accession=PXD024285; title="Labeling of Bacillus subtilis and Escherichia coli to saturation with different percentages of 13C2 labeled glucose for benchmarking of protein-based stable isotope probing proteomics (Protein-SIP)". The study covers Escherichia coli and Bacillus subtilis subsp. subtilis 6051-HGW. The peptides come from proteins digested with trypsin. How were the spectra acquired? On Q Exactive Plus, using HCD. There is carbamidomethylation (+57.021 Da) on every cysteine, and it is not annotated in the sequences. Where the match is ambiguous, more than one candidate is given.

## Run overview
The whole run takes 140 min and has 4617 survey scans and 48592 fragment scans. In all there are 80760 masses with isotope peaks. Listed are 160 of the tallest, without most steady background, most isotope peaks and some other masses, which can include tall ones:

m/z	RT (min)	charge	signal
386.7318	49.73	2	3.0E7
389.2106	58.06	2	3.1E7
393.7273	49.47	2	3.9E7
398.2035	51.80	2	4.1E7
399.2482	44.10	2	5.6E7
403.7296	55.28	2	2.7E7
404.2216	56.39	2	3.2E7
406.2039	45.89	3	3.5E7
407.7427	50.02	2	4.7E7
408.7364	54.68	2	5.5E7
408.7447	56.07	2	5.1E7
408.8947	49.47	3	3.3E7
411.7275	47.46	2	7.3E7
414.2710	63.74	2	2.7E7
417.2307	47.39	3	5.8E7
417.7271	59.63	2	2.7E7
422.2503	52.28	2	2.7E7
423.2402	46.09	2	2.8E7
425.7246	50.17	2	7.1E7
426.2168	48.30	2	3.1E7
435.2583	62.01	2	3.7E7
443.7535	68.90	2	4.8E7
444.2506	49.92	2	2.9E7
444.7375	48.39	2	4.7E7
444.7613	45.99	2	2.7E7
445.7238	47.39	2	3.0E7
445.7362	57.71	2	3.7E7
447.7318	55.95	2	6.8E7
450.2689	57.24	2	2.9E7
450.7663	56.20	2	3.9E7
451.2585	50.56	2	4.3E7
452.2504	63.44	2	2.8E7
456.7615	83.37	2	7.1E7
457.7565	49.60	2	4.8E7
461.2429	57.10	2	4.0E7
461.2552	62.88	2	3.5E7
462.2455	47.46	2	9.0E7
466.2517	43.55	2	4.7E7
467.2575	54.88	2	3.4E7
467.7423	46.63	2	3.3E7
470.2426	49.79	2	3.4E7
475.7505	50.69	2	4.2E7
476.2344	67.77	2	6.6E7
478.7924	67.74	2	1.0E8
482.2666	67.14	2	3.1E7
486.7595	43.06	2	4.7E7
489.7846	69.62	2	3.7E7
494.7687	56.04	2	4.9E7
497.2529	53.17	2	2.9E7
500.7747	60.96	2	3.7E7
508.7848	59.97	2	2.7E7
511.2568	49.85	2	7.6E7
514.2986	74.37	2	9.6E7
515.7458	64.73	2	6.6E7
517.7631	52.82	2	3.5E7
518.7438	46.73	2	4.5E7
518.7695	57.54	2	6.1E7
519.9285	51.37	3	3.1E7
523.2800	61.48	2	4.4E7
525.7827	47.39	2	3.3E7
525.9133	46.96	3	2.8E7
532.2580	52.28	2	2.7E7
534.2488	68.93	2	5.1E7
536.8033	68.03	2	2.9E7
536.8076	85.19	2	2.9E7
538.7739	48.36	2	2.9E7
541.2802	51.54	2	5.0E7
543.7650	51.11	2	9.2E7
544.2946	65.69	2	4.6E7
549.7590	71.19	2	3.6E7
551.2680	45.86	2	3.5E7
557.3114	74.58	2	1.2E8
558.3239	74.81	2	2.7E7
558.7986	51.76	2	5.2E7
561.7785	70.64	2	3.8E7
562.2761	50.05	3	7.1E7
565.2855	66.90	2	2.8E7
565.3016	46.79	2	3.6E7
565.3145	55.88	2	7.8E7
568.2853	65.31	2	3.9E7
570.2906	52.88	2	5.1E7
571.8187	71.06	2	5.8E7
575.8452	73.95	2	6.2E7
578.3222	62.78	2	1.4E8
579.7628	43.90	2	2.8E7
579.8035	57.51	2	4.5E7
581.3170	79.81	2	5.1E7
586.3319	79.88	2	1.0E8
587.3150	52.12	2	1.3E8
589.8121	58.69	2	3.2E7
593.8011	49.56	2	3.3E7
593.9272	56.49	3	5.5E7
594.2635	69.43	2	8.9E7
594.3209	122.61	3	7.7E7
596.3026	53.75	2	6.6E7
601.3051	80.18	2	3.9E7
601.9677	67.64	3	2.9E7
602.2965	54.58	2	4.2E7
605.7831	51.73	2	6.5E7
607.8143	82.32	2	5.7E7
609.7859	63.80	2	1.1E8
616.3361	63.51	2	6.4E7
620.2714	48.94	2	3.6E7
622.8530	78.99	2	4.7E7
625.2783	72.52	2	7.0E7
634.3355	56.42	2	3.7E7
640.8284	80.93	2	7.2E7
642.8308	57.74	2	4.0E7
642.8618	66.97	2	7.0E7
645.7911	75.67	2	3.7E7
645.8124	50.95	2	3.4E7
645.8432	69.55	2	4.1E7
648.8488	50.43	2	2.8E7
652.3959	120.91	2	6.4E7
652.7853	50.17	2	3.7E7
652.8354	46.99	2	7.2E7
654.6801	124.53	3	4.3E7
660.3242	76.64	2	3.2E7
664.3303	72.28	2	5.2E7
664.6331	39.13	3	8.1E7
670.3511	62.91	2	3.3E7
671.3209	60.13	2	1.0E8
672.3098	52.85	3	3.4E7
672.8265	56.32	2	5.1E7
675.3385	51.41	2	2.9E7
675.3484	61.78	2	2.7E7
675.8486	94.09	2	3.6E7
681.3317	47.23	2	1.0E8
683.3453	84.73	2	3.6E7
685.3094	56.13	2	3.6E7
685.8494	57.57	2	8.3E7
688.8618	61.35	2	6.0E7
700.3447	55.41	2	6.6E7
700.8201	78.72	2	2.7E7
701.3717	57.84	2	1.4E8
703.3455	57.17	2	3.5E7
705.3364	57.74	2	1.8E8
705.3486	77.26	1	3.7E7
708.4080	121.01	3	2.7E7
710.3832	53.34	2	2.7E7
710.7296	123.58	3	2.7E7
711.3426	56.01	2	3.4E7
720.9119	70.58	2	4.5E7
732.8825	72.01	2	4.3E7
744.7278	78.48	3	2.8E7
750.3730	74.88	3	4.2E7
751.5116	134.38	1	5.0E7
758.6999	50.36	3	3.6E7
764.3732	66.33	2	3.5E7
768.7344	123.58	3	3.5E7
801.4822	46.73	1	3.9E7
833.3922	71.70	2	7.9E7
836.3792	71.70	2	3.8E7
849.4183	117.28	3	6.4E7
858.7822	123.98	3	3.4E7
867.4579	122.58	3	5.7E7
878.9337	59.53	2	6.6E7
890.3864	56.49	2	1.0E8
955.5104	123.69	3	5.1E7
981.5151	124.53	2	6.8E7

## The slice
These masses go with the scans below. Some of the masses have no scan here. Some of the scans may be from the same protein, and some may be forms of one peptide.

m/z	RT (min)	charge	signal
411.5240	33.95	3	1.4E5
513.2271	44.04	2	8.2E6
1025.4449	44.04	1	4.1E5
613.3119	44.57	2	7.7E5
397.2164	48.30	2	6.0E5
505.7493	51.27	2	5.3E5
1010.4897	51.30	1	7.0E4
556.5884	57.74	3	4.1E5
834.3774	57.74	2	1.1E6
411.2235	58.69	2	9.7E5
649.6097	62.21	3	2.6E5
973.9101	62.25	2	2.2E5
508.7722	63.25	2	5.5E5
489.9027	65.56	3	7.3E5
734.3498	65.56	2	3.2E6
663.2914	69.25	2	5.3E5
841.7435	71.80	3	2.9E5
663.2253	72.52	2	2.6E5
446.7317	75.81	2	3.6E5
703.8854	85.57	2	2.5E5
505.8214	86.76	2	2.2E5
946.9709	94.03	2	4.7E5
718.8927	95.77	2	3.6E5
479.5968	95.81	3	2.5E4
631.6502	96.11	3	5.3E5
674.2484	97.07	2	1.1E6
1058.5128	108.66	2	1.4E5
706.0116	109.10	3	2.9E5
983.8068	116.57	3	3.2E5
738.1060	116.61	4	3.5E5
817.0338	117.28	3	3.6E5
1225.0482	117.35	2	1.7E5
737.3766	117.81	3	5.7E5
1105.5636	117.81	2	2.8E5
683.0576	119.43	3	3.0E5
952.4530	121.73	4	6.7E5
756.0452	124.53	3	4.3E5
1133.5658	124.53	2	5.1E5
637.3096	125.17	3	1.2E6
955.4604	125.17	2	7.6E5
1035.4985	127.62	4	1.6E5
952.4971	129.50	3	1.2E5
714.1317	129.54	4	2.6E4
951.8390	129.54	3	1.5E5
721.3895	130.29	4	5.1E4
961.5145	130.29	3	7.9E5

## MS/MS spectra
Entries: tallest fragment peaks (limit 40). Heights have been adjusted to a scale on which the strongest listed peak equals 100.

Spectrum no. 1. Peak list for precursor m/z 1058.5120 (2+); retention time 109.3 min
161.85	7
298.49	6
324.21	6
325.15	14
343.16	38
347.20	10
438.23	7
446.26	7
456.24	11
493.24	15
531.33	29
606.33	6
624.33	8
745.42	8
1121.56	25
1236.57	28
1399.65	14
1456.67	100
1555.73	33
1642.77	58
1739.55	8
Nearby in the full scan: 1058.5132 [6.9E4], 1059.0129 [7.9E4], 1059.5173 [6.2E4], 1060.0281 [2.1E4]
Peptide candidates:
- ATSTISVGYDNFDVDALTAR	strong
Annotation:
mz,ion
343.16,b4-H2O
347.20,y3
456.24,b5-H2O
531.33,y5
745.42,y7
1121.56,y10
1236.57,y11
1399.65,y12
1456.67,y13
1555.73,y14
1642.77,y15

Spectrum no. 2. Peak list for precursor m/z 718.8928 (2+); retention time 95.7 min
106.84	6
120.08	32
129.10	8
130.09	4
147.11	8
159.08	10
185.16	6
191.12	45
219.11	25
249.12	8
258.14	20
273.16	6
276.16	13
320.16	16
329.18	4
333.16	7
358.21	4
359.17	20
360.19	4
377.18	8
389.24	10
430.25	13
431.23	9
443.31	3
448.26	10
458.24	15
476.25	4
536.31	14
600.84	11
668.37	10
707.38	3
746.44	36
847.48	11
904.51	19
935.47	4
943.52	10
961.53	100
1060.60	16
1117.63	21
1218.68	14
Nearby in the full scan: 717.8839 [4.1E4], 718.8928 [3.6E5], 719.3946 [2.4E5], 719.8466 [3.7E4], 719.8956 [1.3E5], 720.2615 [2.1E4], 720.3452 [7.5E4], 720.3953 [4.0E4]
Peptide candidates:
- AFTGVGGTPLFIEK	very strong
Annotation:
mz,ion
120.08,Imm-F
129.10,y1-H2O
130.09,y1-NH3
147.11,y1
159.08,TG internal
191.12,a2
219.11,b2
249.12,FT internal
258.14,y2-H2O
276.16,y2
320.16,b3
358.21,PLF internal
359.17,b4-H2O
377.18,b4
389.24,y3
448.26,a5
458.24,b5-H2O
476.25,b5
536.31,y4
600.84,y12-H2O++
746.44,y6
847.48,y7
904.51,y8
943.52,y9-H2O
961.53,y9
1060.60,y10
1117.63,y11
1218.68,y12

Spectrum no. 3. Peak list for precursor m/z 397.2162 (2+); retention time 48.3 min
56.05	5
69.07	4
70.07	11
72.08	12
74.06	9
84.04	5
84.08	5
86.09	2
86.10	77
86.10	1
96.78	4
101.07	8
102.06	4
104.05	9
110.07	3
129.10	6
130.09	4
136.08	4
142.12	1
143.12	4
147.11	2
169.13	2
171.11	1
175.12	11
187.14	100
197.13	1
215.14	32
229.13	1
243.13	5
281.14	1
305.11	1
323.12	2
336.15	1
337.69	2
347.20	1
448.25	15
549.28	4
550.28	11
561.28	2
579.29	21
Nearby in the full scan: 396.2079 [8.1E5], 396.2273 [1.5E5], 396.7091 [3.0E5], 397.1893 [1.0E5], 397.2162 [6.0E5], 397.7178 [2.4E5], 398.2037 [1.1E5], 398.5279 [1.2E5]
Peptide candidates:
- TLMTTAR	strong
Annotation:
mz,ion
74.06,a1
86.10,Imm-L/I
104.05,Imm-M
175.12,y1
187.14,a2
197.13,b2-H2O
215.14,b2
229.13,y2-NH3
281.14,y5-H2O++
337.69,y6-H2O++
347.20,y3
448.25,y4
561.28,y5-H2O
579.29,y5

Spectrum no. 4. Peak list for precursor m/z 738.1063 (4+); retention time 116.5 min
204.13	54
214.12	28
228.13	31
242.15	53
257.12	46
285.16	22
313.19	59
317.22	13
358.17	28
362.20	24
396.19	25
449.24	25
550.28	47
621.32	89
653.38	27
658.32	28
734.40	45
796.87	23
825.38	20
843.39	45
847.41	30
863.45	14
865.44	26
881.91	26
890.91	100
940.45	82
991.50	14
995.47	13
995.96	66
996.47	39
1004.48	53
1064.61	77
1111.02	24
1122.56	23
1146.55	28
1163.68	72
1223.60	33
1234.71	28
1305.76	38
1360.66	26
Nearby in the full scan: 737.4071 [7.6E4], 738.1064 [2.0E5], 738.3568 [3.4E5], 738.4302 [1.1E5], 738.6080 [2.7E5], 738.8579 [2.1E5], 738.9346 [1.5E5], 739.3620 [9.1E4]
Peptide candidates:
- NAATTAQAGGVQVSTMTHTMQEIATSSQK	very strong
Annotation:
mz,ion
214.12,GGV internal
228.13,VQ internal
257.12,b3
285.16,GVQ internal
358.17,b4
362.20,y3
449.24,y4
550.28,y5
621.32,y6
658.32,b7
734.40,y7
796.87,y14++
825.38,b10-H2O
843.39,b10
847.41,y15++
863.45,y8
881.91,y16-H2O++
890.91,y16++
940.45,y17++
991.50,y9
995.47,y18-H2O++
995.96,y18-NH3++
1004.48,y18++
1111.02,y21++
1122.56,y10
1146.55,y22++
1223.60,y11
1360.66,y12

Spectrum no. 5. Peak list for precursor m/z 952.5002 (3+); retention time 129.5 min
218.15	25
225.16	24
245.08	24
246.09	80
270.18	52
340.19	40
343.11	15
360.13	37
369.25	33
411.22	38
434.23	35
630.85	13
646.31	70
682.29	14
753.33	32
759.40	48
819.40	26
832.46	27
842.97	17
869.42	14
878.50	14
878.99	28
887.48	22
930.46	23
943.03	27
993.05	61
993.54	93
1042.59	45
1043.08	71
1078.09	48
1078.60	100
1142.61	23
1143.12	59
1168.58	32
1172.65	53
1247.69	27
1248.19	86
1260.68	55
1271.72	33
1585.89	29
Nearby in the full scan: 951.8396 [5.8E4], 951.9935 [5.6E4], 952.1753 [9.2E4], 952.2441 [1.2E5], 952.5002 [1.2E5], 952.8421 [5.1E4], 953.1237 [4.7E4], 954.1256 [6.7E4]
Peptide candidates:
- MNNPLEAVTQ[Deamidated]AVNSLVTALKLPDESAK selected as M+1	moderate
- MNNPLEAVTQAVN[Deamidated]SLVTALKLPDESAK selected as M+1	very weak
Annotation, taking the likeliest candidate:
mz,ion
218.15,y2
245.08,DE internal
246.09,b2
340.19,PLE internal
343.11,b3-NH3
360.13,b3
411.22,PLEA internal
434.23,y4
646.31,y6
682.29,b6-NH3
753.33,b7-NH3
759.40,y7
832.46,y24+++
842.97,y16++
869.42,b8
878.50,y17++
887.48,y8
943.03,y18++
993.54,y19++
1043.08,y20++
1078.60,y21++
1143.12,y22++
1172.65,y11
1248.19,y24++
1271.72,y12
1585.89,y15

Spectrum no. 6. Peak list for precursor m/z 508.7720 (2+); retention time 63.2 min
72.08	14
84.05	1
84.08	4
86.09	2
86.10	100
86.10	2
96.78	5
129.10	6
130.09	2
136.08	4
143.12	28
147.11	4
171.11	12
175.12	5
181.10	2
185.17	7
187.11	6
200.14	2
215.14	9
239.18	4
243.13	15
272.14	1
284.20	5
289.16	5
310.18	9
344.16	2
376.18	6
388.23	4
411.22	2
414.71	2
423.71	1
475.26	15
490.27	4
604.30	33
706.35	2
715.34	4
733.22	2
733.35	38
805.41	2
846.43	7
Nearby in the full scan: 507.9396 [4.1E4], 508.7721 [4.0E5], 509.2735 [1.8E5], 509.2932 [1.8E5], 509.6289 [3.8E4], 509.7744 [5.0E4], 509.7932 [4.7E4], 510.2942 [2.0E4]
Peptide candidates:
- GLIEESVNR	very strong
Annotation:
mz,ion
72.08,Imm-V
84.05,Imm-E-H2O
86.10,Imm-L/I
143.12,a2
171.11,b2
175.12,y1
187.11,SV internal
215.14,IE-CO internal
243.13,IE internal
272.14,y2-NH3
284.20,b3
289.16,y2
388.23,y3
423.71,y7++
475.26,y4
604.30,y5
715.34,y6-H2O
733.35,y6
846.43,y7

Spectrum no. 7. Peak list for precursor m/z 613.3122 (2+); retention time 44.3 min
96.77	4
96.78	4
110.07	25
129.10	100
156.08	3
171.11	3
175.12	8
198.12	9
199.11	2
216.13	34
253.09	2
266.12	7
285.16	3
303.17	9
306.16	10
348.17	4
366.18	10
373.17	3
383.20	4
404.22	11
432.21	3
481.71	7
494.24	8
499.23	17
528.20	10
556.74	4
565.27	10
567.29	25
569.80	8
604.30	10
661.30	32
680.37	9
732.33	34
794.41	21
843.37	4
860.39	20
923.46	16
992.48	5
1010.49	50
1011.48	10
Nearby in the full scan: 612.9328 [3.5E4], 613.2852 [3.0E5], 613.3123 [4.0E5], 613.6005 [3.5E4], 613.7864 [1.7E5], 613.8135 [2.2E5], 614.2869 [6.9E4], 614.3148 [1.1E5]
Peptide candidates:
- SKSENLYSAAR	very strong
Annotation:
mz,ion
175.12,y1
198.12,b2-H2O
199.11,b2-NH3
216.13,b2
285.16,b3-H2O
303.17,b3
404.22,y4
432.21,b4
567.29,y5
569.80,y10++
680.37,y6
794.41,y7
923.46,y8
992.48,y9-H2O
1010.49,y9
Further peaks fit a co-eluting peptide: LDHQAPEEMR, charge 2, m/z 613.29; its peaks: y2 306.16, b3 366.18, b4 494.24, b5 565.27, y5 661.30, y6 732.33, y7 860.39

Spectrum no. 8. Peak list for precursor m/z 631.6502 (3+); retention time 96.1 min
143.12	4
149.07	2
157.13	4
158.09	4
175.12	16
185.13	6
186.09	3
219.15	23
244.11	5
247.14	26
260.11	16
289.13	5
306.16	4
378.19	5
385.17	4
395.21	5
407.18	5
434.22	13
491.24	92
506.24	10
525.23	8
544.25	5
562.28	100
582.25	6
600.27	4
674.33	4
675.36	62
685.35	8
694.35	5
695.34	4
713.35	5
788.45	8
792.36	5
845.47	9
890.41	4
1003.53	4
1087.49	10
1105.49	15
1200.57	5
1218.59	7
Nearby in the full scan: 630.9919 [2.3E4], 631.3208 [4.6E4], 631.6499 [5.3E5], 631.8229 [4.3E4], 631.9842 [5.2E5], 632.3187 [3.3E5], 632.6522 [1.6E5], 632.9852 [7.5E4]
Peptide candidates:
- VFMQPASEGTGIIAGGAMR	very strong
Annotation:
mz,ion
157.13,IA-CO internal
158.09,y1-NH3
175.12,y1
185.13,IA internal
186.09,AGG internal
219.15,a2
247.14,b2
260.11,MQ internal
289.13,y2-NH3
306.16,y2
378.19,b3
385.17,PASE internal
407.18,FMQ internal
434.22,y4
491.24,y5
506.24,b4
562.28,y6
674.33,b6
675.36,y7
685.35,y15-H2O++
694.35,y15++
788.45,y8
845.47,y9
890.41,b8
1003.53,y11
1087.49,b11-H2O
1105.49,b11
1200.57,b12-H2O
1218.59,b12

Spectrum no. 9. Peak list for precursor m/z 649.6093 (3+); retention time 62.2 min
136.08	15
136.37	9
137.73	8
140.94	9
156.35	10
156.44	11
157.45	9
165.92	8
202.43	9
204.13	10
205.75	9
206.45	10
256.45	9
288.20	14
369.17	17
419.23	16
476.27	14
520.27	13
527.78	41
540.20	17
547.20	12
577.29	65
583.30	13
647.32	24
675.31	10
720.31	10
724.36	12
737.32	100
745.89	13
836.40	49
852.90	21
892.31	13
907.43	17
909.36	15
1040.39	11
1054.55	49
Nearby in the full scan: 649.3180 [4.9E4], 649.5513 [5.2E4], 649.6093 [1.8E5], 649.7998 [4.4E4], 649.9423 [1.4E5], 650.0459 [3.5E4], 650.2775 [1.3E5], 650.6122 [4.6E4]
Peptide candidates:
- GMNNTNYNMAVCGTSGAGK	strong
Annotation:
mz,ion
136.08,Imm-Y
204.13,y2
369.17,y8++
419.23,y5
520.27,y6
577.29,y7
720.31,y8-NH3
737.32,y8
836.40,y9
907.43,y10
909.36,b8
1040.39,b9

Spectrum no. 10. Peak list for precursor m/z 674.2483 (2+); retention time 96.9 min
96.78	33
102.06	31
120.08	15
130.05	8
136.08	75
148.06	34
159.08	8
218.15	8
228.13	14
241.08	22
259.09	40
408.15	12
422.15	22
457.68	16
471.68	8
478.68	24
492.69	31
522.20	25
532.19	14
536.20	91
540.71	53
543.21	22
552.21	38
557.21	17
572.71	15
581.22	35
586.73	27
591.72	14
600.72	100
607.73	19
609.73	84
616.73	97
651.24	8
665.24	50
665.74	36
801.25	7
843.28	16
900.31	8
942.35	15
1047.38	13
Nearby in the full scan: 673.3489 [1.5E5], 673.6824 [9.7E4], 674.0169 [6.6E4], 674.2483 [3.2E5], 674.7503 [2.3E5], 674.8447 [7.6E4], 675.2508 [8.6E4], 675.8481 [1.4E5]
Peptide candidates:
- DANFVEEVEEE, carrying a calcium ion in place of two protons (+37.947 Da) at an undetermined site	moderate
Annotation:
mz,ion
102.06,Imm-E
120.08,Imm-F
130.05,y1-H2O
148.06,y1
159.08,a2
259.09,y2-H2O
665.24,prec-H2O++
665.74,prec-NH3++
801.25,y6
843.28,b7
900.31,y7
942.35,b8
1047.38,y8

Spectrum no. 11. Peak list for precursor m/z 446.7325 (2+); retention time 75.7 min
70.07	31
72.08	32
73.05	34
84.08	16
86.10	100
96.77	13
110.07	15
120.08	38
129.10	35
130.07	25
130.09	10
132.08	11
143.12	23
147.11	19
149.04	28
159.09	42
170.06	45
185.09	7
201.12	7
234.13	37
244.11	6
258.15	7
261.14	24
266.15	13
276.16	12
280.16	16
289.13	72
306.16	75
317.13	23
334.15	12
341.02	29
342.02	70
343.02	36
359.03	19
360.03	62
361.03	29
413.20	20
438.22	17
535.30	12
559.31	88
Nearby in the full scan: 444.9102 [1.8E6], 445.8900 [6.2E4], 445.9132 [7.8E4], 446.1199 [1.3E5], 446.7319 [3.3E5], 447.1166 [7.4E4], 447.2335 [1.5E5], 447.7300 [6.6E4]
Peptide candidates:
- WFPSVEK	strong
Annotation:
mz,ion
70.07,Imm-P
72.08,Imm-V
84.08,Imm-K-NH3
120.08,Imm-F
129.10,y1-H2O
130.09,y1-NH3
147.11,y1
159.09,Imm-W
258.15,y2-H2O
280.16,y5++
306.16,a2
334.15,b2
413.20,b3-H2O
438.22,prec-NH3++
559.31,y5

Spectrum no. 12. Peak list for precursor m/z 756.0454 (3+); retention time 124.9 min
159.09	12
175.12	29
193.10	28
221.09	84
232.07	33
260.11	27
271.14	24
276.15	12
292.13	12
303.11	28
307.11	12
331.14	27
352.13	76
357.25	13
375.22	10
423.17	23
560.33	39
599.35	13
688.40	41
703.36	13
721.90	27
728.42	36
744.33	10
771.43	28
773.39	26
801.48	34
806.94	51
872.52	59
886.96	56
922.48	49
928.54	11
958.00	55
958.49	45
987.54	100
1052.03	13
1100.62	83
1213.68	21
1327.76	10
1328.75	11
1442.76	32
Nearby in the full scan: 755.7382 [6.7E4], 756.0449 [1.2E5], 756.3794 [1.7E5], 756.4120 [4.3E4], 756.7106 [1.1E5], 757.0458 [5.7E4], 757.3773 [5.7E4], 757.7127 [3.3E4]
Peptide candidates:
- YGMAACAVDNLIDALQGKVEK	very strong
Annotation:
mz,ion
193.10,a2
221.09,b2
232.07,AC internal
260.11,GMA internal
276.15,y2
303.11,AAC internal
331.14,CAV internal
352.13,b3
375.22,y3
423.17,b4
560.33,y5
688.40,y6
721.90,y13++
771.43,y14++
801.48,y7
806.94,y15++
872.52,y8
886.96,y16++
922.48,y17++
958.00,y18++
987.54,y9
1052.03,y20++
1100.62,y10
1327.76,y12

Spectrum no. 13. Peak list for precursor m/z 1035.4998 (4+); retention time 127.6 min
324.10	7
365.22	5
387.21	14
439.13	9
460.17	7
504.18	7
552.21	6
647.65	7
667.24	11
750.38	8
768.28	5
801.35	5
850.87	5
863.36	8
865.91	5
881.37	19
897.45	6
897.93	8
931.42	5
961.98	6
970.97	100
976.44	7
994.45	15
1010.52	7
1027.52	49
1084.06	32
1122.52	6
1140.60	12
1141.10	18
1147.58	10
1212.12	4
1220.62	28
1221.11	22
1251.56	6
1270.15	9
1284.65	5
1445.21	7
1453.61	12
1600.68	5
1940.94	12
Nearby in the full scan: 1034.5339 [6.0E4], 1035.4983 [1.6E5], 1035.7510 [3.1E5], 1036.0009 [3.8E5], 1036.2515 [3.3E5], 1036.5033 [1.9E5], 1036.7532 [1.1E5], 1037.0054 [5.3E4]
Peptide candidates:
- YCDLDTLLQESDFVCLILPLTDETHHLFGAEQFAK	very strong
Annotation:
mz,ion
324.10,b2
365.22,y3
387.21,CLI internal
439.13,b3
460.17,QESD internal
504.18,CDLD internal
552.21,b4
647.65,y17+++
667.24,b5
750.38,y7
768.28,b6
863.36,b7-H2O
865.91,y15++
881.37,b7
897.45,y8
961.98,y17-H2O++
970.97,y17++
976.44,b8-H2O
994.45,b8
1010.52,y9
1027.52,y18++
1084.06,y19++
1122.52,b9
1140.60,y20++
1141.10,y20++ M+1
1147.58,y10
1220.62,y21++
1251.56,b10
1270.15,y22++
1284.65,y11
1453.61,b12
1600.68,b13
1940.94,y17

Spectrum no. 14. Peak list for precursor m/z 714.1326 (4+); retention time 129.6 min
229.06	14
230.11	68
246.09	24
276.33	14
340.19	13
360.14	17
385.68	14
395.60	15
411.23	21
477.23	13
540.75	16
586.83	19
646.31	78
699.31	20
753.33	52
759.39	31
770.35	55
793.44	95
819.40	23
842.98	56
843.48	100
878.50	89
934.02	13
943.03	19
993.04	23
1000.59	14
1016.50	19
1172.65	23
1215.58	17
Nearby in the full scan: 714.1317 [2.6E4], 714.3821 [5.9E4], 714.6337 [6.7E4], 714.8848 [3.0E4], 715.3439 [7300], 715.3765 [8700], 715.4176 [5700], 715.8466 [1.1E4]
Peptide candidates:
- MNNPLEAVTQAVNSLVTALKLPDESAK	strong
Annotation:
mz,ion
229.06,b2-NH3
230.11,TQ internal
246.09,b2
340.19,PLE internal
360.14,b3
411.23,PLEA internal
586.83,y11++
646.31,y6
699.31,b6
753.33,b7-NH3
759.39,y7
770.35,b7
793.44,y15++
842.98,y16++
843.48,y16++ M+1
878.50,y17++
934.02,y18-NH3++
993.04,y19++
1172.65,y11

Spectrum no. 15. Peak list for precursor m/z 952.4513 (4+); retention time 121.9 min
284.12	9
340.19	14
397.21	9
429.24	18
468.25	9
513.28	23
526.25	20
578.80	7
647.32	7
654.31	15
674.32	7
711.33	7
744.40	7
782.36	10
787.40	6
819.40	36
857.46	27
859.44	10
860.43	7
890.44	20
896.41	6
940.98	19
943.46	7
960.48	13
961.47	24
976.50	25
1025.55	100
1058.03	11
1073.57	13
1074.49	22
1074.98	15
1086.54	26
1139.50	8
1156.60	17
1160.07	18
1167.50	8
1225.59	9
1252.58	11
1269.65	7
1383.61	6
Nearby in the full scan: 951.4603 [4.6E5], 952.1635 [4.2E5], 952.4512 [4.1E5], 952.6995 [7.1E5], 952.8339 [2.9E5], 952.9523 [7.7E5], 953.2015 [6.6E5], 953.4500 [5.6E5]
Peptide candidates: unknown

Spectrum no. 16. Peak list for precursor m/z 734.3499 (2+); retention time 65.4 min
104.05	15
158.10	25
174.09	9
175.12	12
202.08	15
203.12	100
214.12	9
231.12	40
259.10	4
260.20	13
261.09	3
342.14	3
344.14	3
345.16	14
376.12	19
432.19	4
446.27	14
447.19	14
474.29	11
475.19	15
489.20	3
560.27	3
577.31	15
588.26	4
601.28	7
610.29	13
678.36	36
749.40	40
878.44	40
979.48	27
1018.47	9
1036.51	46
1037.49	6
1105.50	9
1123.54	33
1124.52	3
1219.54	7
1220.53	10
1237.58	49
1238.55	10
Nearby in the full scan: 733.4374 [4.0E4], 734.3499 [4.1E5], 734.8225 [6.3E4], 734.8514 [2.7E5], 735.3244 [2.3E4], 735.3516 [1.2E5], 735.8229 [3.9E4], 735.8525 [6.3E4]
Peptide candidates:
- MVNSGTEATMSAIR	very strong
Annotation:
mz,ion
104.05,Imm-M
174.09,NS-CO internal
175.12,y1
202.08,NS internal
203.12,a2
214.12,VN internal
231.12,b2
259.10,NSG internal
345.16,b3
432.19,b4
446.27,y4
577.31,y5
610.29,y12-H2O++
678.36,y6
749.40,y7
878.44,y8
979.48,y9
1036.51,y10
1123.54,y11
1237.58,y12

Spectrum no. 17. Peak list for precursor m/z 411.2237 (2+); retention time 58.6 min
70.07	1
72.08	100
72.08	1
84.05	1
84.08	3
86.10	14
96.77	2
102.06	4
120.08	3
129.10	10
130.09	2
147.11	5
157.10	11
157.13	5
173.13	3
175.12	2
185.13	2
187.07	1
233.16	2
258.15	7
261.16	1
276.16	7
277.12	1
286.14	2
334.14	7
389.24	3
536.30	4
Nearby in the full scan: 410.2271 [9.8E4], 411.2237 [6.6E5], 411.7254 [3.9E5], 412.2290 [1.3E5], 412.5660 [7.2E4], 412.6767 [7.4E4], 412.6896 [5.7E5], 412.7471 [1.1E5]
Peptide candidates:
- VGEFIEK	very strong
Annotation:
mz,ion
72.08,Imm-V
84.05,Imm-E-H2O
84.08,Imm-K-NH3
86.10,Imm-L/I
102.06,Imm-E
120.08,Imm-F
129.10,a2
130.09,y1-NH3
147.11,y1
157.10,b2
187.07,GE internal
233.16,FI-CO internal
258.15,a3
261.16,FI internal
276.16,y2
277.12,EF internal
286.14,b3
334.14,GEF internal
389.24,y3
536.30,y4

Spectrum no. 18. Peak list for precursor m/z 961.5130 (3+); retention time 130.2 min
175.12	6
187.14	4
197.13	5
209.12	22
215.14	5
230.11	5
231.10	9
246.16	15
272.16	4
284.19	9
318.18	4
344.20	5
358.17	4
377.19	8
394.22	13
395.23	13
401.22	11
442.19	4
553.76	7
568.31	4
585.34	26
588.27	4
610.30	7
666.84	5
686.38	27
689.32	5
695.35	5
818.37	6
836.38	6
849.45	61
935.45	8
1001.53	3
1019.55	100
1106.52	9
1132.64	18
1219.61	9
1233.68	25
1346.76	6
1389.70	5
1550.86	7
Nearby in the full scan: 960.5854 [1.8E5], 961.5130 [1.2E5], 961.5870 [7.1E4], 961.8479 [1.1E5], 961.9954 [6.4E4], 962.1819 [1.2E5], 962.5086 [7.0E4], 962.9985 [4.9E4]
Peptide candidates:
- TETQQTFVNGLLGFITLGIYTPLEAR	very strong
Annotation:
mz,ion
175.12,y1
187.14,IT-CO internal
197.13,IT-H2O internal
215.14,IT internal
230.11,TQ internal
231.10,b2
246.16,y2
272.16,TLG internal
318.18,LGF internal
358.17,y3-NH3
442.19,b4-H2O
568.31,y5-NH3
585.34,y5
588.27,b5
686.38,y6
689.32,b6
818.37,b7-H2O
836.38,b7
849.45,y7
935.45,b8
1001.53,y9-H2O
1019.55,y9
1106.52,b10
1132.64,y10
1219.61,b11
1233.68,y11
1346.76,y12
1389.70,b13
1550.86,y14

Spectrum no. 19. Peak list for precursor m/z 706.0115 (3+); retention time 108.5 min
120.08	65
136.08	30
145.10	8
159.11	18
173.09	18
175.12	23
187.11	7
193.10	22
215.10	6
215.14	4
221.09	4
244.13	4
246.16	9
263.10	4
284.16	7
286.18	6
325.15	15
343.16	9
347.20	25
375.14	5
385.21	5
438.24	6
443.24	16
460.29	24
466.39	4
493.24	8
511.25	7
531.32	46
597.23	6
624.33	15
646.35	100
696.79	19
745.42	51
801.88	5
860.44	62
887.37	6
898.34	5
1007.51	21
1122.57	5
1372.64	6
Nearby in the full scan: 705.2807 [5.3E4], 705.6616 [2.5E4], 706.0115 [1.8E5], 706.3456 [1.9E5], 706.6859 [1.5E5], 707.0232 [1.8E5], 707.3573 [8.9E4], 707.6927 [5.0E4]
The same neutral mass as scan 1, in a different charge state. Shared peaks include scan 1's y3, y5 and y7.
Peptide candidates:
- ATSTISVGYDNFDVDALTAR	very strong
Annotation:
mz,ion
120.08,Imm-F
136.08,Imm-Y
145.10,a2
159.11,SV-CO internal
173.09,b2
175.12,y1
187.11,SV internal
193.10,GY-CO internal
215.10,DV internal
215.14,TI internal
221.09,GY internal
244.13,SVG internal
246.16,y2
263.10,FD internal
286.18,ALT internal
343.16,b4-H2O
347.20,y3
460.29,y4
531.32,y5
646.35,y6
745.42,y7
860.44,y8
1007.51,y9

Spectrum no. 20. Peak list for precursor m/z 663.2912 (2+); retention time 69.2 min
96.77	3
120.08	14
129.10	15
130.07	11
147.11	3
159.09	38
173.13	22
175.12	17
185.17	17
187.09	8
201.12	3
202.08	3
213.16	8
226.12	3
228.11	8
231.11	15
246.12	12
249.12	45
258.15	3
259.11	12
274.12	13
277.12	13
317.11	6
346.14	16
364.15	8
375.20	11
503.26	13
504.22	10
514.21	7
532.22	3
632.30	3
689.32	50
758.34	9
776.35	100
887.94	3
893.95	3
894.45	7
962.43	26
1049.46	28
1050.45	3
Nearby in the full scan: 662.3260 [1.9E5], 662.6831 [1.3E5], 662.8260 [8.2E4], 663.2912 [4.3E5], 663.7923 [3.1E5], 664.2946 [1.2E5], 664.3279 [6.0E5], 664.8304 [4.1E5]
Peptide candidates:
- EFSWSGEQAER	very strong
Annotation:
mz,ion
120.08,Imm-F
159.09,Imm-W
175.12,y1
246.12,SW-CO internal
249.12,a2
259.11,b2-H2O
274.12,SW internal
277.12,b2
346.14,b3-H2O
364.15,b3
375.20,y3
503.26,y4
532.22,b4-H2O
632.30,y5
689.32,y6
758.34,y7-H2O
776.35,y7
962.43,y8
1049.46,y9

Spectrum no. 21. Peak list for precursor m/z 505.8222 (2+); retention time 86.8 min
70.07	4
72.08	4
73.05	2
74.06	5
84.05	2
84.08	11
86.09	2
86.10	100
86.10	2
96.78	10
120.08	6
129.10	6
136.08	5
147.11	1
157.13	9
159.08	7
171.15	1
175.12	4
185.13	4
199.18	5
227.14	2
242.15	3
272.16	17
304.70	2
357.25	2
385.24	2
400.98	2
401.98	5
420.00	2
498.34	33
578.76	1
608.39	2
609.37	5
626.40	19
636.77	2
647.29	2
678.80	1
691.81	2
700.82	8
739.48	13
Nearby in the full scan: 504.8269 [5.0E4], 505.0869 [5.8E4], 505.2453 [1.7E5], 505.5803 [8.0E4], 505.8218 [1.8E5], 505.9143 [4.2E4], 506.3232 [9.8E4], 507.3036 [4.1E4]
Peptide candidates:
- TGLIQPLIR	very strong
Annotation:
mz,ion
70.07,Imm-P
74.06,a1
84.05,Imm-Q-NH3
86.10,Imm-L/I
159.08,b2
175.12,y1
242.15,IQ internal
272.16,b3
357.25,a4
385.24,b4
498.34,y4
609.37,y5-NH3
626.40,y5
739.48,y6

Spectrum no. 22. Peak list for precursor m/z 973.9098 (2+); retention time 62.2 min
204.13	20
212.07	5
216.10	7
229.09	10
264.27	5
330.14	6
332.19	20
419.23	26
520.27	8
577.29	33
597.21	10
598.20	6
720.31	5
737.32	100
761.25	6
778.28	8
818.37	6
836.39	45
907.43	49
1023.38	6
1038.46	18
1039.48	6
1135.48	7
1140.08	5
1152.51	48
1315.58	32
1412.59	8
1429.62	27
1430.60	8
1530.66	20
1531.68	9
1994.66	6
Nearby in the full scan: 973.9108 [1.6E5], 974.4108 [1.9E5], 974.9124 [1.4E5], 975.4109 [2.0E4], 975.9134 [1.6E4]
Same neutral mass as scan 9, at another charge and at about the same time. The peaks in common include that scan's y2, y5, y6, y7, y8, y9 and y10.
Peptide candidates:
- GMNNTNYNMAVCGTSGAGK	very strong
Annotation:
mz,ion
204.13,y2
216.10,NT internal
229.09,NN internal
330.14,NNT internal
332.19,y4
419.23,y5
520.27,y6
577.29,y7
720.31,y8-NH3
737.32,y8
778.28,b7-NH3
836.39,y9
907.43,y10
1023.38,b9-NH3
1038.46,y11
1135.48,y12-NH3
1152.51,y12
1315.58,y13
1412.59,y14-NH3
1429.62,y14
1530.66,y15

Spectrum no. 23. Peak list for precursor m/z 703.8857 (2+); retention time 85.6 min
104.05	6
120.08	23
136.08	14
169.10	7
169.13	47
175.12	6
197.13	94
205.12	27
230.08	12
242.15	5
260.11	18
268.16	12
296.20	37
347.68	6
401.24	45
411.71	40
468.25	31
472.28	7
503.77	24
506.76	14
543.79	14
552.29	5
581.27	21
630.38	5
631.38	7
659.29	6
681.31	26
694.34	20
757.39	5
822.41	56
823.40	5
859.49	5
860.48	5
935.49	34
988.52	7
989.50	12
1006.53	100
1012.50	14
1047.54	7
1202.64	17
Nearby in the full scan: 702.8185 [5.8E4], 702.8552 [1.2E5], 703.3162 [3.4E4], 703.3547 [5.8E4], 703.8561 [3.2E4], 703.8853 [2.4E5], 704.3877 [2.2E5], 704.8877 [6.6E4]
Peptide candidates:
- HESVQLQIAPVVS	very strong
Annotation:
mz,ion
169.10,AP internal
169.13,PV-CO internal
197.13,PV internal
205.12,y2
242.15,QL internal
268.16,APV internal
296.20,PVV internal
347.68,b6++
401.24,y4
411.71,b7++
468.25,b8++
472.28,y5
503.77,b9++
552.29,b10++
581.27,b5
694.34,b6
822.41,b7
935.49,b8
988.52,b9-H2O
989.50,b9-NH3
1006.53,b9
1202.64,b11

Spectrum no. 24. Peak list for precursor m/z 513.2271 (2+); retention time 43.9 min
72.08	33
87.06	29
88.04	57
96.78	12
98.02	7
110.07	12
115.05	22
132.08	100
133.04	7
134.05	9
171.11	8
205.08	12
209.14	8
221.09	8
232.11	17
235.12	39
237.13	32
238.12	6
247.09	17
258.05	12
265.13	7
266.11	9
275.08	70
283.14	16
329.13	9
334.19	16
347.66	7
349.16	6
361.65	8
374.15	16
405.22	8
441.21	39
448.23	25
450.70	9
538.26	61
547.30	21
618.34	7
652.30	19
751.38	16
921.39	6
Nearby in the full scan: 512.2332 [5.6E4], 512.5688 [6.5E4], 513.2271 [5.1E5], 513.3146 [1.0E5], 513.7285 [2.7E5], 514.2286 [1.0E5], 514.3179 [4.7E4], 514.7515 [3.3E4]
Peptide candidates:
- NCVNPHVAD	very strong
Annotation:
mz,ion
72.08,Imm-V
87.06,a1
88.04,Imm-D
110.07,Imm-H
133.04,Imm-C(cam)
134.05,y1
171.11,VA internal
205.08,y2
209.14,HV-CO internal
235.12,PH internal
237.13,HV internal
247.09,a2
258.05,b2-NH3
275.08,b2
334.19,PHV internal
349.16,NPH internal
361.65,b6++
374.15,b3
405.22,PHVA internal
441.21,y4
448.23,VNPH internal
538.26,y5
652.30,y6
751.38,y7

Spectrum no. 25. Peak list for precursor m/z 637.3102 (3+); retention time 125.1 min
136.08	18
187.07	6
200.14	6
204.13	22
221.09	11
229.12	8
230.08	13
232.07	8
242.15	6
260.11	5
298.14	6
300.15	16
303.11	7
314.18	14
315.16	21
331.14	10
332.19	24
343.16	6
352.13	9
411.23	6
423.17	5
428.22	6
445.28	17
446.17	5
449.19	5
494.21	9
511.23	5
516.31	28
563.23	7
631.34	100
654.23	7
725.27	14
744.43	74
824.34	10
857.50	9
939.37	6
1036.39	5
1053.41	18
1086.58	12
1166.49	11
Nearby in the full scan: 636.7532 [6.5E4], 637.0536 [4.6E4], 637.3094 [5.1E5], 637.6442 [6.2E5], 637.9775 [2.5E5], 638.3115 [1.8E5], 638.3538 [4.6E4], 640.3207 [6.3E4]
Relative to scan 12, this peptide measures about 356.21 Da lighter. The peaks in common include scan 12's b2, b3 and b4. Shifted by that mass: scan 12's y5 to 204.13 (y2 here), y6 to 332.19 (y3 here), y7 to 445.28 (y4 here), y8 to 516.31 (y5 here), y9 to 631.34 (y6 here).
Peptide candidates:
- YGMAACAVDNLIDALQGK	very strong
Annotation:
mz,ion
136.08,Imm-Y
187.07,DA internal
204.13,y2
221.09,b2
229.12,ID internal
230.08,DN internal
232.07,AC internal
242.15,LQ internal
260.11,GMA internal
300.15,IDA internal
303.11,AAC internal
314.18,y3-H2O
315.16,y3-NH3
331.14,CAV internal
332.19,y3
343.16,DNL internal
352.13,b3
423.17,b4
428.22,DALQ internal
445.28,y4
446.17,CAVD internal
494.21,b5
516.31,y5
631.34,y6
654.23,b6
725.27,b7
744.43,y7
824.34,b8
857.50,y8
939.37,b9
1036.39,b10-NH3
1053.41,b10
1086.58,y10
1166.49,b11

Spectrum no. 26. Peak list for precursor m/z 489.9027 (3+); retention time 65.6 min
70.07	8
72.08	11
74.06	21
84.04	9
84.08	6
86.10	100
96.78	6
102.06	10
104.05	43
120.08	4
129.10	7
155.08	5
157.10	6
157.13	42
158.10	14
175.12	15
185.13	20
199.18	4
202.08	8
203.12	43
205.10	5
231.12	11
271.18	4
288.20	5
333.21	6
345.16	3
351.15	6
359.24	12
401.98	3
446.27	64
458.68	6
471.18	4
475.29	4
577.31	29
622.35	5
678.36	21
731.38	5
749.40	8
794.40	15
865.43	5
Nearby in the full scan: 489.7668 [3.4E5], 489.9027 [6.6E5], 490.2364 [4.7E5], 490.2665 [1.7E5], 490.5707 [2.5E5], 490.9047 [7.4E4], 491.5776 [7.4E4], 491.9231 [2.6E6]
Same neutral mass as scan 16, at another charge and at about the same time. Recurring here: scan 16's b2, b3, y1, y4, y5, y6 and y7.
Peptide candidates:
- MVNSGTEATMSAIR	very strong
Annotation:
mz,ion
72.08,Imm-V
74.06,Imm-T
84.04,Imm-E-H2O
86.10,Imm-L/I
102.06,Imm-E
104.05,Imm-M
157.13,AI-CO internal
175.12,y1
185.13,AI internal
202.08,NS internal
203.12,a2
231.12,b2
271.18,y2-NH3
288.20,y2
345.16,b3
359.24,y3
446.27,y4
577.31,y5
678.36,y6
731.38,y7-H2O
749.40,y7

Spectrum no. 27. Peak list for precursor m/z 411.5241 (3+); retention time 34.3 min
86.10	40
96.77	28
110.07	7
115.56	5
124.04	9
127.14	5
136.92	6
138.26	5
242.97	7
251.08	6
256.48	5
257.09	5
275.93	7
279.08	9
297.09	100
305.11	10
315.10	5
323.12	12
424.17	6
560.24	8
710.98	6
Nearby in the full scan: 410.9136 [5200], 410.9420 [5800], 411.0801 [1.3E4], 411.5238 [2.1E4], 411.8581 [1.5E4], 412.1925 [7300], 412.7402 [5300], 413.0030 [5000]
Peptide candidates: unknown

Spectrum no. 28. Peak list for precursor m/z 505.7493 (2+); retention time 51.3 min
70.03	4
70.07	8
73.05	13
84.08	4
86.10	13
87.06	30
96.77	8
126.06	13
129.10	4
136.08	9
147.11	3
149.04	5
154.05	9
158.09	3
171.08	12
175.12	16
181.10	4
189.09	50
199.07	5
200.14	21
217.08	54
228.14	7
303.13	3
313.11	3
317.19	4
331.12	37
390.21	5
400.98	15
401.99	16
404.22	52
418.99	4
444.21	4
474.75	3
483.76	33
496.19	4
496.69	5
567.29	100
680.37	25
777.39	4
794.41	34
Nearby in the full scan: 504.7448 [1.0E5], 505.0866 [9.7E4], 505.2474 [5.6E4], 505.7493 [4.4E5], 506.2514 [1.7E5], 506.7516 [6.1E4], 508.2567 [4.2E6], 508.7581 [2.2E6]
Against scan 7, this peptide measures about 215.13 Da lighter. Recurring here: scan 7's y1, y4, y5, y6 and y7. Shifted by that mass: scan 7's b4 to 217.08 (b2 here).
Peptide candidates:
- SENLYSAAR	very strong
Annotation:
mz,ion
86.10,Imm-L/I
87.06,Imm-N
136.08,Imm-Y
158.09,y1-NH3
175.12,y1
189.09,a2
199.07,b2-H2O
200.14,NL-CO internal
217.08,b2
228.14,NL internal
303.13,a3
313.11,b3-H2O
317.19,y3
331.12,b3
404.22,y4
444.21,b4
567.29,y5
680.37,y6
777.39,y7-NH3
794.41,y7

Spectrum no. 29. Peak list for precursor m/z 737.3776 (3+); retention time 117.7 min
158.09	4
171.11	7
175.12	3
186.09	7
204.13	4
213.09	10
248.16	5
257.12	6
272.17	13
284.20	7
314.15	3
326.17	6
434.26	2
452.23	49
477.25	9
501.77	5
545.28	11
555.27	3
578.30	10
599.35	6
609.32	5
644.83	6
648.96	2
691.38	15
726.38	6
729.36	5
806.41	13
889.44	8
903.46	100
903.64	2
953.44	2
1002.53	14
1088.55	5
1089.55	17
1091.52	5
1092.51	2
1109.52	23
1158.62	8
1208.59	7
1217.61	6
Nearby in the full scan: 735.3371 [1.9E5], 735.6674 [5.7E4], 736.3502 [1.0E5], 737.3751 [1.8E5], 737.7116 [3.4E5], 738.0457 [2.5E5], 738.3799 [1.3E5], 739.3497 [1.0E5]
Peptide candidates:
- VALAGAQDYYGVVPDLTCLGK	very strong
Annotation:
mz,ion
171.11,b2
204.13,y2
213.09,PD internal
257.12,GAQ internal
284.20,b3
326.17,PDL internal
452.23,y8++
477.25,y4
501.77,y9++
578.30,y5
691.38,y6
726.38,b8
806.41,y7
889.44,b9
903.46,y8
1002.53,y9
1091.52,b11-H2O
1109.52,b11
1158.62,y11
1208.59,b12

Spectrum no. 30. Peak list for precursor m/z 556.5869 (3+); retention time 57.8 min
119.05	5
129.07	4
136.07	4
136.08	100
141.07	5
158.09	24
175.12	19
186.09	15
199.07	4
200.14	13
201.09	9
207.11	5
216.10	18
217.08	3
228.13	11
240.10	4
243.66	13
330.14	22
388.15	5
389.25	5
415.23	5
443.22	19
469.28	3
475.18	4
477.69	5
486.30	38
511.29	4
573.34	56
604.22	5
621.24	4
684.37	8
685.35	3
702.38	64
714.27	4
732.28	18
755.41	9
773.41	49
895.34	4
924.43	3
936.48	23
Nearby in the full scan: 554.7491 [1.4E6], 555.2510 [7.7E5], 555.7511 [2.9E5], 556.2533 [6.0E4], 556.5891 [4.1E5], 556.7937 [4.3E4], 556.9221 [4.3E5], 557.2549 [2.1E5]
Peptide candidates:
- NASDSEQYAESPTIR	very strong
Annotation:
mz,ion
136.08,Imm-Y
158.09,a2
175.12,y1
186.09,b2
199.07,SE-H2O internal
201.09,AE internal
217.08,SE internal
243.66,y4++
388.15,b4
389.25,y3
469.28,y4-NH3
475.18,b5
486.30,y4
573.34,y5
604.22,b6
684.37,y6-H2O
685.35,y6-NH3
702.38,y6
714.27,b7-H2O
732.28,b7
755.41,y7-H2O
773.41,y7
895.34,b8
936.48,y8

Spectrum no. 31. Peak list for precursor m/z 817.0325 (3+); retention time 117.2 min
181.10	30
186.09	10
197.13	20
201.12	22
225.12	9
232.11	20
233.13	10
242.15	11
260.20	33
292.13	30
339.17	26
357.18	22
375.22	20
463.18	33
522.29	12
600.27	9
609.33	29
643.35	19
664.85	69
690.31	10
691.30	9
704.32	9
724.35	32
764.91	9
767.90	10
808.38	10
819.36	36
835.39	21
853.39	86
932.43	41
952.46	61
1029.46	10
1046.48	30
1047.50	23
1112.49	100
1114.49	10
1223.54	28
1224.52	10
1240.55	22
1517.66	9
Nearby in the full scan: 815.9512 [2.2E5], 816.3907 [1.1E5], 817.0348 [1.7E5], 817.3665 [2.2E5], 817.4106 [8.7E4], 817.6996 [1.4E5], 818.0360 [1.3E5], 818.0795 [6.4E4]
Peptide candidates:
- QLDPYSDLNYQCVEDSFDLK	very strong
Annotation:
mz,ion
225.12,b2-NH3
242.15,b2
260.20,y2
292.13,YQ internal
339.17,b3-H2O
357.18,b3
375.22,y3
463.18,DPYS internal
522.29,y4
600.27,b5-NH3
609.33,y5
690.31,PYSDLN internal
724.35,y6
819.36,b7
835.39,y7-H2O
853.39,y7
932.43,b8
952.46,y8
1029.46,b9-NH3
1046.48,b9
1112.49,y9
1223.54,y10-NH3
1240.55,y10
1517.66,y12

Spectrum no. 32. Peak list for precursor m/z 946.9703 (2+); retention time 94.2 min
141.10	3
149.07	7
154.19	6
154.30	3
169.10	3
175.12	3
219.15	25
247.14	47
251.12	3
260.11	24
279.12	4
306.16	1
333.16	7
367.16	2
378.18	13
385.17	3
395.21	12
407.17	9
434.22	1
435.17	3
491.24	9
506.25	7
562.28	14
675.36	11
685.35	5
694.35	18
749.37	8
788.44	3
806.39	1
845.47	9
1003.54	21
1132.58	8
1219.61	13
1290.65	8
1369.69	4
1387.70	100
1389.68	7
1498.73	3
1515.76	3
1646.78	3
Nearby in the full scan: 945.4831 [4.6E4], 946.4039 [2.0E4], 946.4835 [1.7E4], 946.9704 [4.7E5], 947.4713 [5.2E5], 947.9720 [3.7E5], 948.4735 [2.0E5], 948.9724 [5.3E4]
Same neutral mass as scan 8, in a different charge state, but 2 min earlier. Recurring here: that scan's y4, y5, y6, y7, y8, y9, y11 and y15++.
Peptide candidates:
- VFMQPASEGTGIIAGGAMR	very strong
Annotation:
mz,ion
141.10,PA-CO internal
169.10,PA internal
175.12,y1
219.15,a2
247.14,b2
251.12,FM-CO internal
260.11,MQ internal
279.12,FM internal
306.16,y2
378.18,b3
385.17,PASE internal
407.17,FMQ internal
434.22,y4
491.24,y5
506.25,b4
562.28,y6
675.36,y7
685.35,y15-H2O++
694.35,y15++
749.37,y16-H2O++
788.44,y8
845.47,y9
1003.54,y11
1132.58,y12
1219.61,y13
1290.65,y14
1369.69,y15-H2O
1387.70,y15
1498.73,b16-H2O
1515.76,y16

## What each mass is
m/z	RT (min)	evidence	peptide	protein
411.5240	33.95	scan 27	unassigned	-
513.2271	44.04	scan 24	NCVNPHVAD	tkrA (or a close relative)
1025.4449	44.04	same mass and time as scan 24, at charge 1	NCVNPHVAD	tkrA (or a close relative)
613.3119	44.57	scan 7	SKSENLYSAAR	hemL
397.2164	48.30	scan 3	TLMTTAR	tap
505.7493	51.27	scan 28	SENLYSAAR	hemL
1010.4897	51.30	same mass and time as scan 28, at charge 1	SENLYSAAR	hemL
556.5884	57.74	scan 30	NASDSEQYAESPTIR	traC
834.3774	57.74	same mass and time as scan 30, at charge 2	NASDSEQYAESPTIR	traC
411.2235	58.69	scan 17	VGEFIEK	traC
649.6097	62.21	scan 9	GMNNTNYNMAVCGTSGAGK	traC
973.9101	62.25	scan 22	GMNNTNYNMAVCGTSGAGK	traC
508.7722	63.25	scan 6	GLIEESVNR	tap
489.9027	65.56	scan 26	MVNSGTEATMSAIR	hemL
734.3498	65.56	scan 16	MVNSGTEATMSAIR	hemL
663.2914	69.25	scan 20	EFSWSGEQAER	traC
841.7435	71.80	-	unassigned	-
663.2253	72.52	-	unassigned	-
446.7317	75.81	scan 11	WFPSVEK	traC
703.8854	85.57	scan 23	HESVQLQIAPVVS	tap
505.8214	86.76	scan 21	TGLIQPLIR	traC
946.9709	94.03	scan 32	VFMQPASEGTGIIAGGAMR	rpsE
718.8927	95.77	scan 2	AFTGVGGTPLFIEK	hemL
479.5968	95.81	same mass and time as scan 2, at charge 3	AFTGVGGTPLFIEK	hemL
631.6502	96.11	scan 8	VFMQPASEGTGIIAGGAMR	rpsE
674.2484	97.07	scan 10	DANFVEEVEEE and a calcium ion in place of two protons (+37.947 Da), position not fixed by the fragments (uncertain)	yfiA, if the peptide is right
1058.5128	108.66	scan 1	ATSTISVGYDNFDVDALTAR	tkrA (or a close relative)
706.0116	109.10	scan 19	ATSTISVGYDNFDVDALTAR	tkrA (or a close relative)
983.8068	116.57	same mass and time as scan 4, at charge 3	NAATTAQAGGVQVSTMTHTMQEIATSSQK	tap
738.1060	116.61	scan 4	NAATTAQAGGVQVSTMTHTMQEIATSSQK	tap
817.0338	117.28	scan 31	QLDPYSDLNYQCVEDSFDLK	traC
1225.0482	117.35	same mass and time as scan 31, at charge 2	QLDPYSDLNYQCVEDSFDLK	traC
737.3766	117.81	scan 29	VALAGAQDYYGVVPDLTCLGK	hemL
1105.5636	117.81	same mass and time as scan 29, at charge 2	VALAGAQDYYGVVPDLTCLGK	hemL
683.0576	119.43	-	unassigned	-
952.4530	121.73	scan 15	unassigned	-
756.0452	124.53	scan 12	YGMAACAVDNLIDALQGKVEK	tkrA (or a close relative)
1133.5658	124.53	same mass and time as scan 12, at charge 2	YGMAACAVDNLIDALQGKVEK	tkrA (or a close relative)
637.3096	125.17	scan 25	YGMAACAVDNLIDALQGK	tkrA (or a close relative)
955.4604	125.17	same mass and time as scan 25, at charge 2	YGMAACAVDNLIDALQGK	tkrA (or a close relative)
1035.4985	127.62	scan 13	YCDLDTLLQESDFVCLILPLTDETHHLFGAEQFAK	tkrA (or a close relative)
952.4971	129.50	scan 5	MNNPLEAVTQ[Deamidated]AVNSLVTALKLPDESAK selected as M+1 (uncertain)	traC
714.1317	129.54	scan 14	MNNPLEAVTQAVNSLVTALKLPDESAK	traC
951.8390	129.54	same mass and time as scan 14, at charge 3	MNNPLEAVTQAVNSLVTALKLPDESAK	traC
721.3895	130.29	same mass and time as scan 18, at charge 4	TETQQTFVNGLLGFITLGIYTPLEAR	borD
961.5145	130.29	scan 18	TETQQTFVNGLLGFITLGIYTPLEAR	borD

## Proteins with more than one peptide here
- Scans 1, 12, 13, 19, 24 and 25: 5 peptides of Glyoxylate/hydroxypyruvate reductase B (tkrA, P58220). These scans cover residues 69-88, 191-225 and 295-324 of its 324 residues. Each could also come from a close relative.
- Scans 2, 7, 16, 26, 28 and 29: 5 peptides of Glutamate-1-semialdehyde 2,1-aminomutase (hemL, P23893). These scans cover residues 2-12, 25-38, 111-124 and 245-265 of its 426 residues.
- Scans 3, 4, 6 and 23: 4 peptides of Methyl-accepting chemotaxis protein IV (tap, P07018). These scans cover residues 85-91, 328-356, 415-423 and 521-533 of its 533 residues.
- Scans 5, 9, 11, 14, 17, 20, 21, 22, 30 and 31: 8 peptides of Protein TraC (traC, P18004). These scans cover residues 1-27, 116-126, 226-245, 337-343, 474-501, 602-616 and 709-715 of its 875 residues.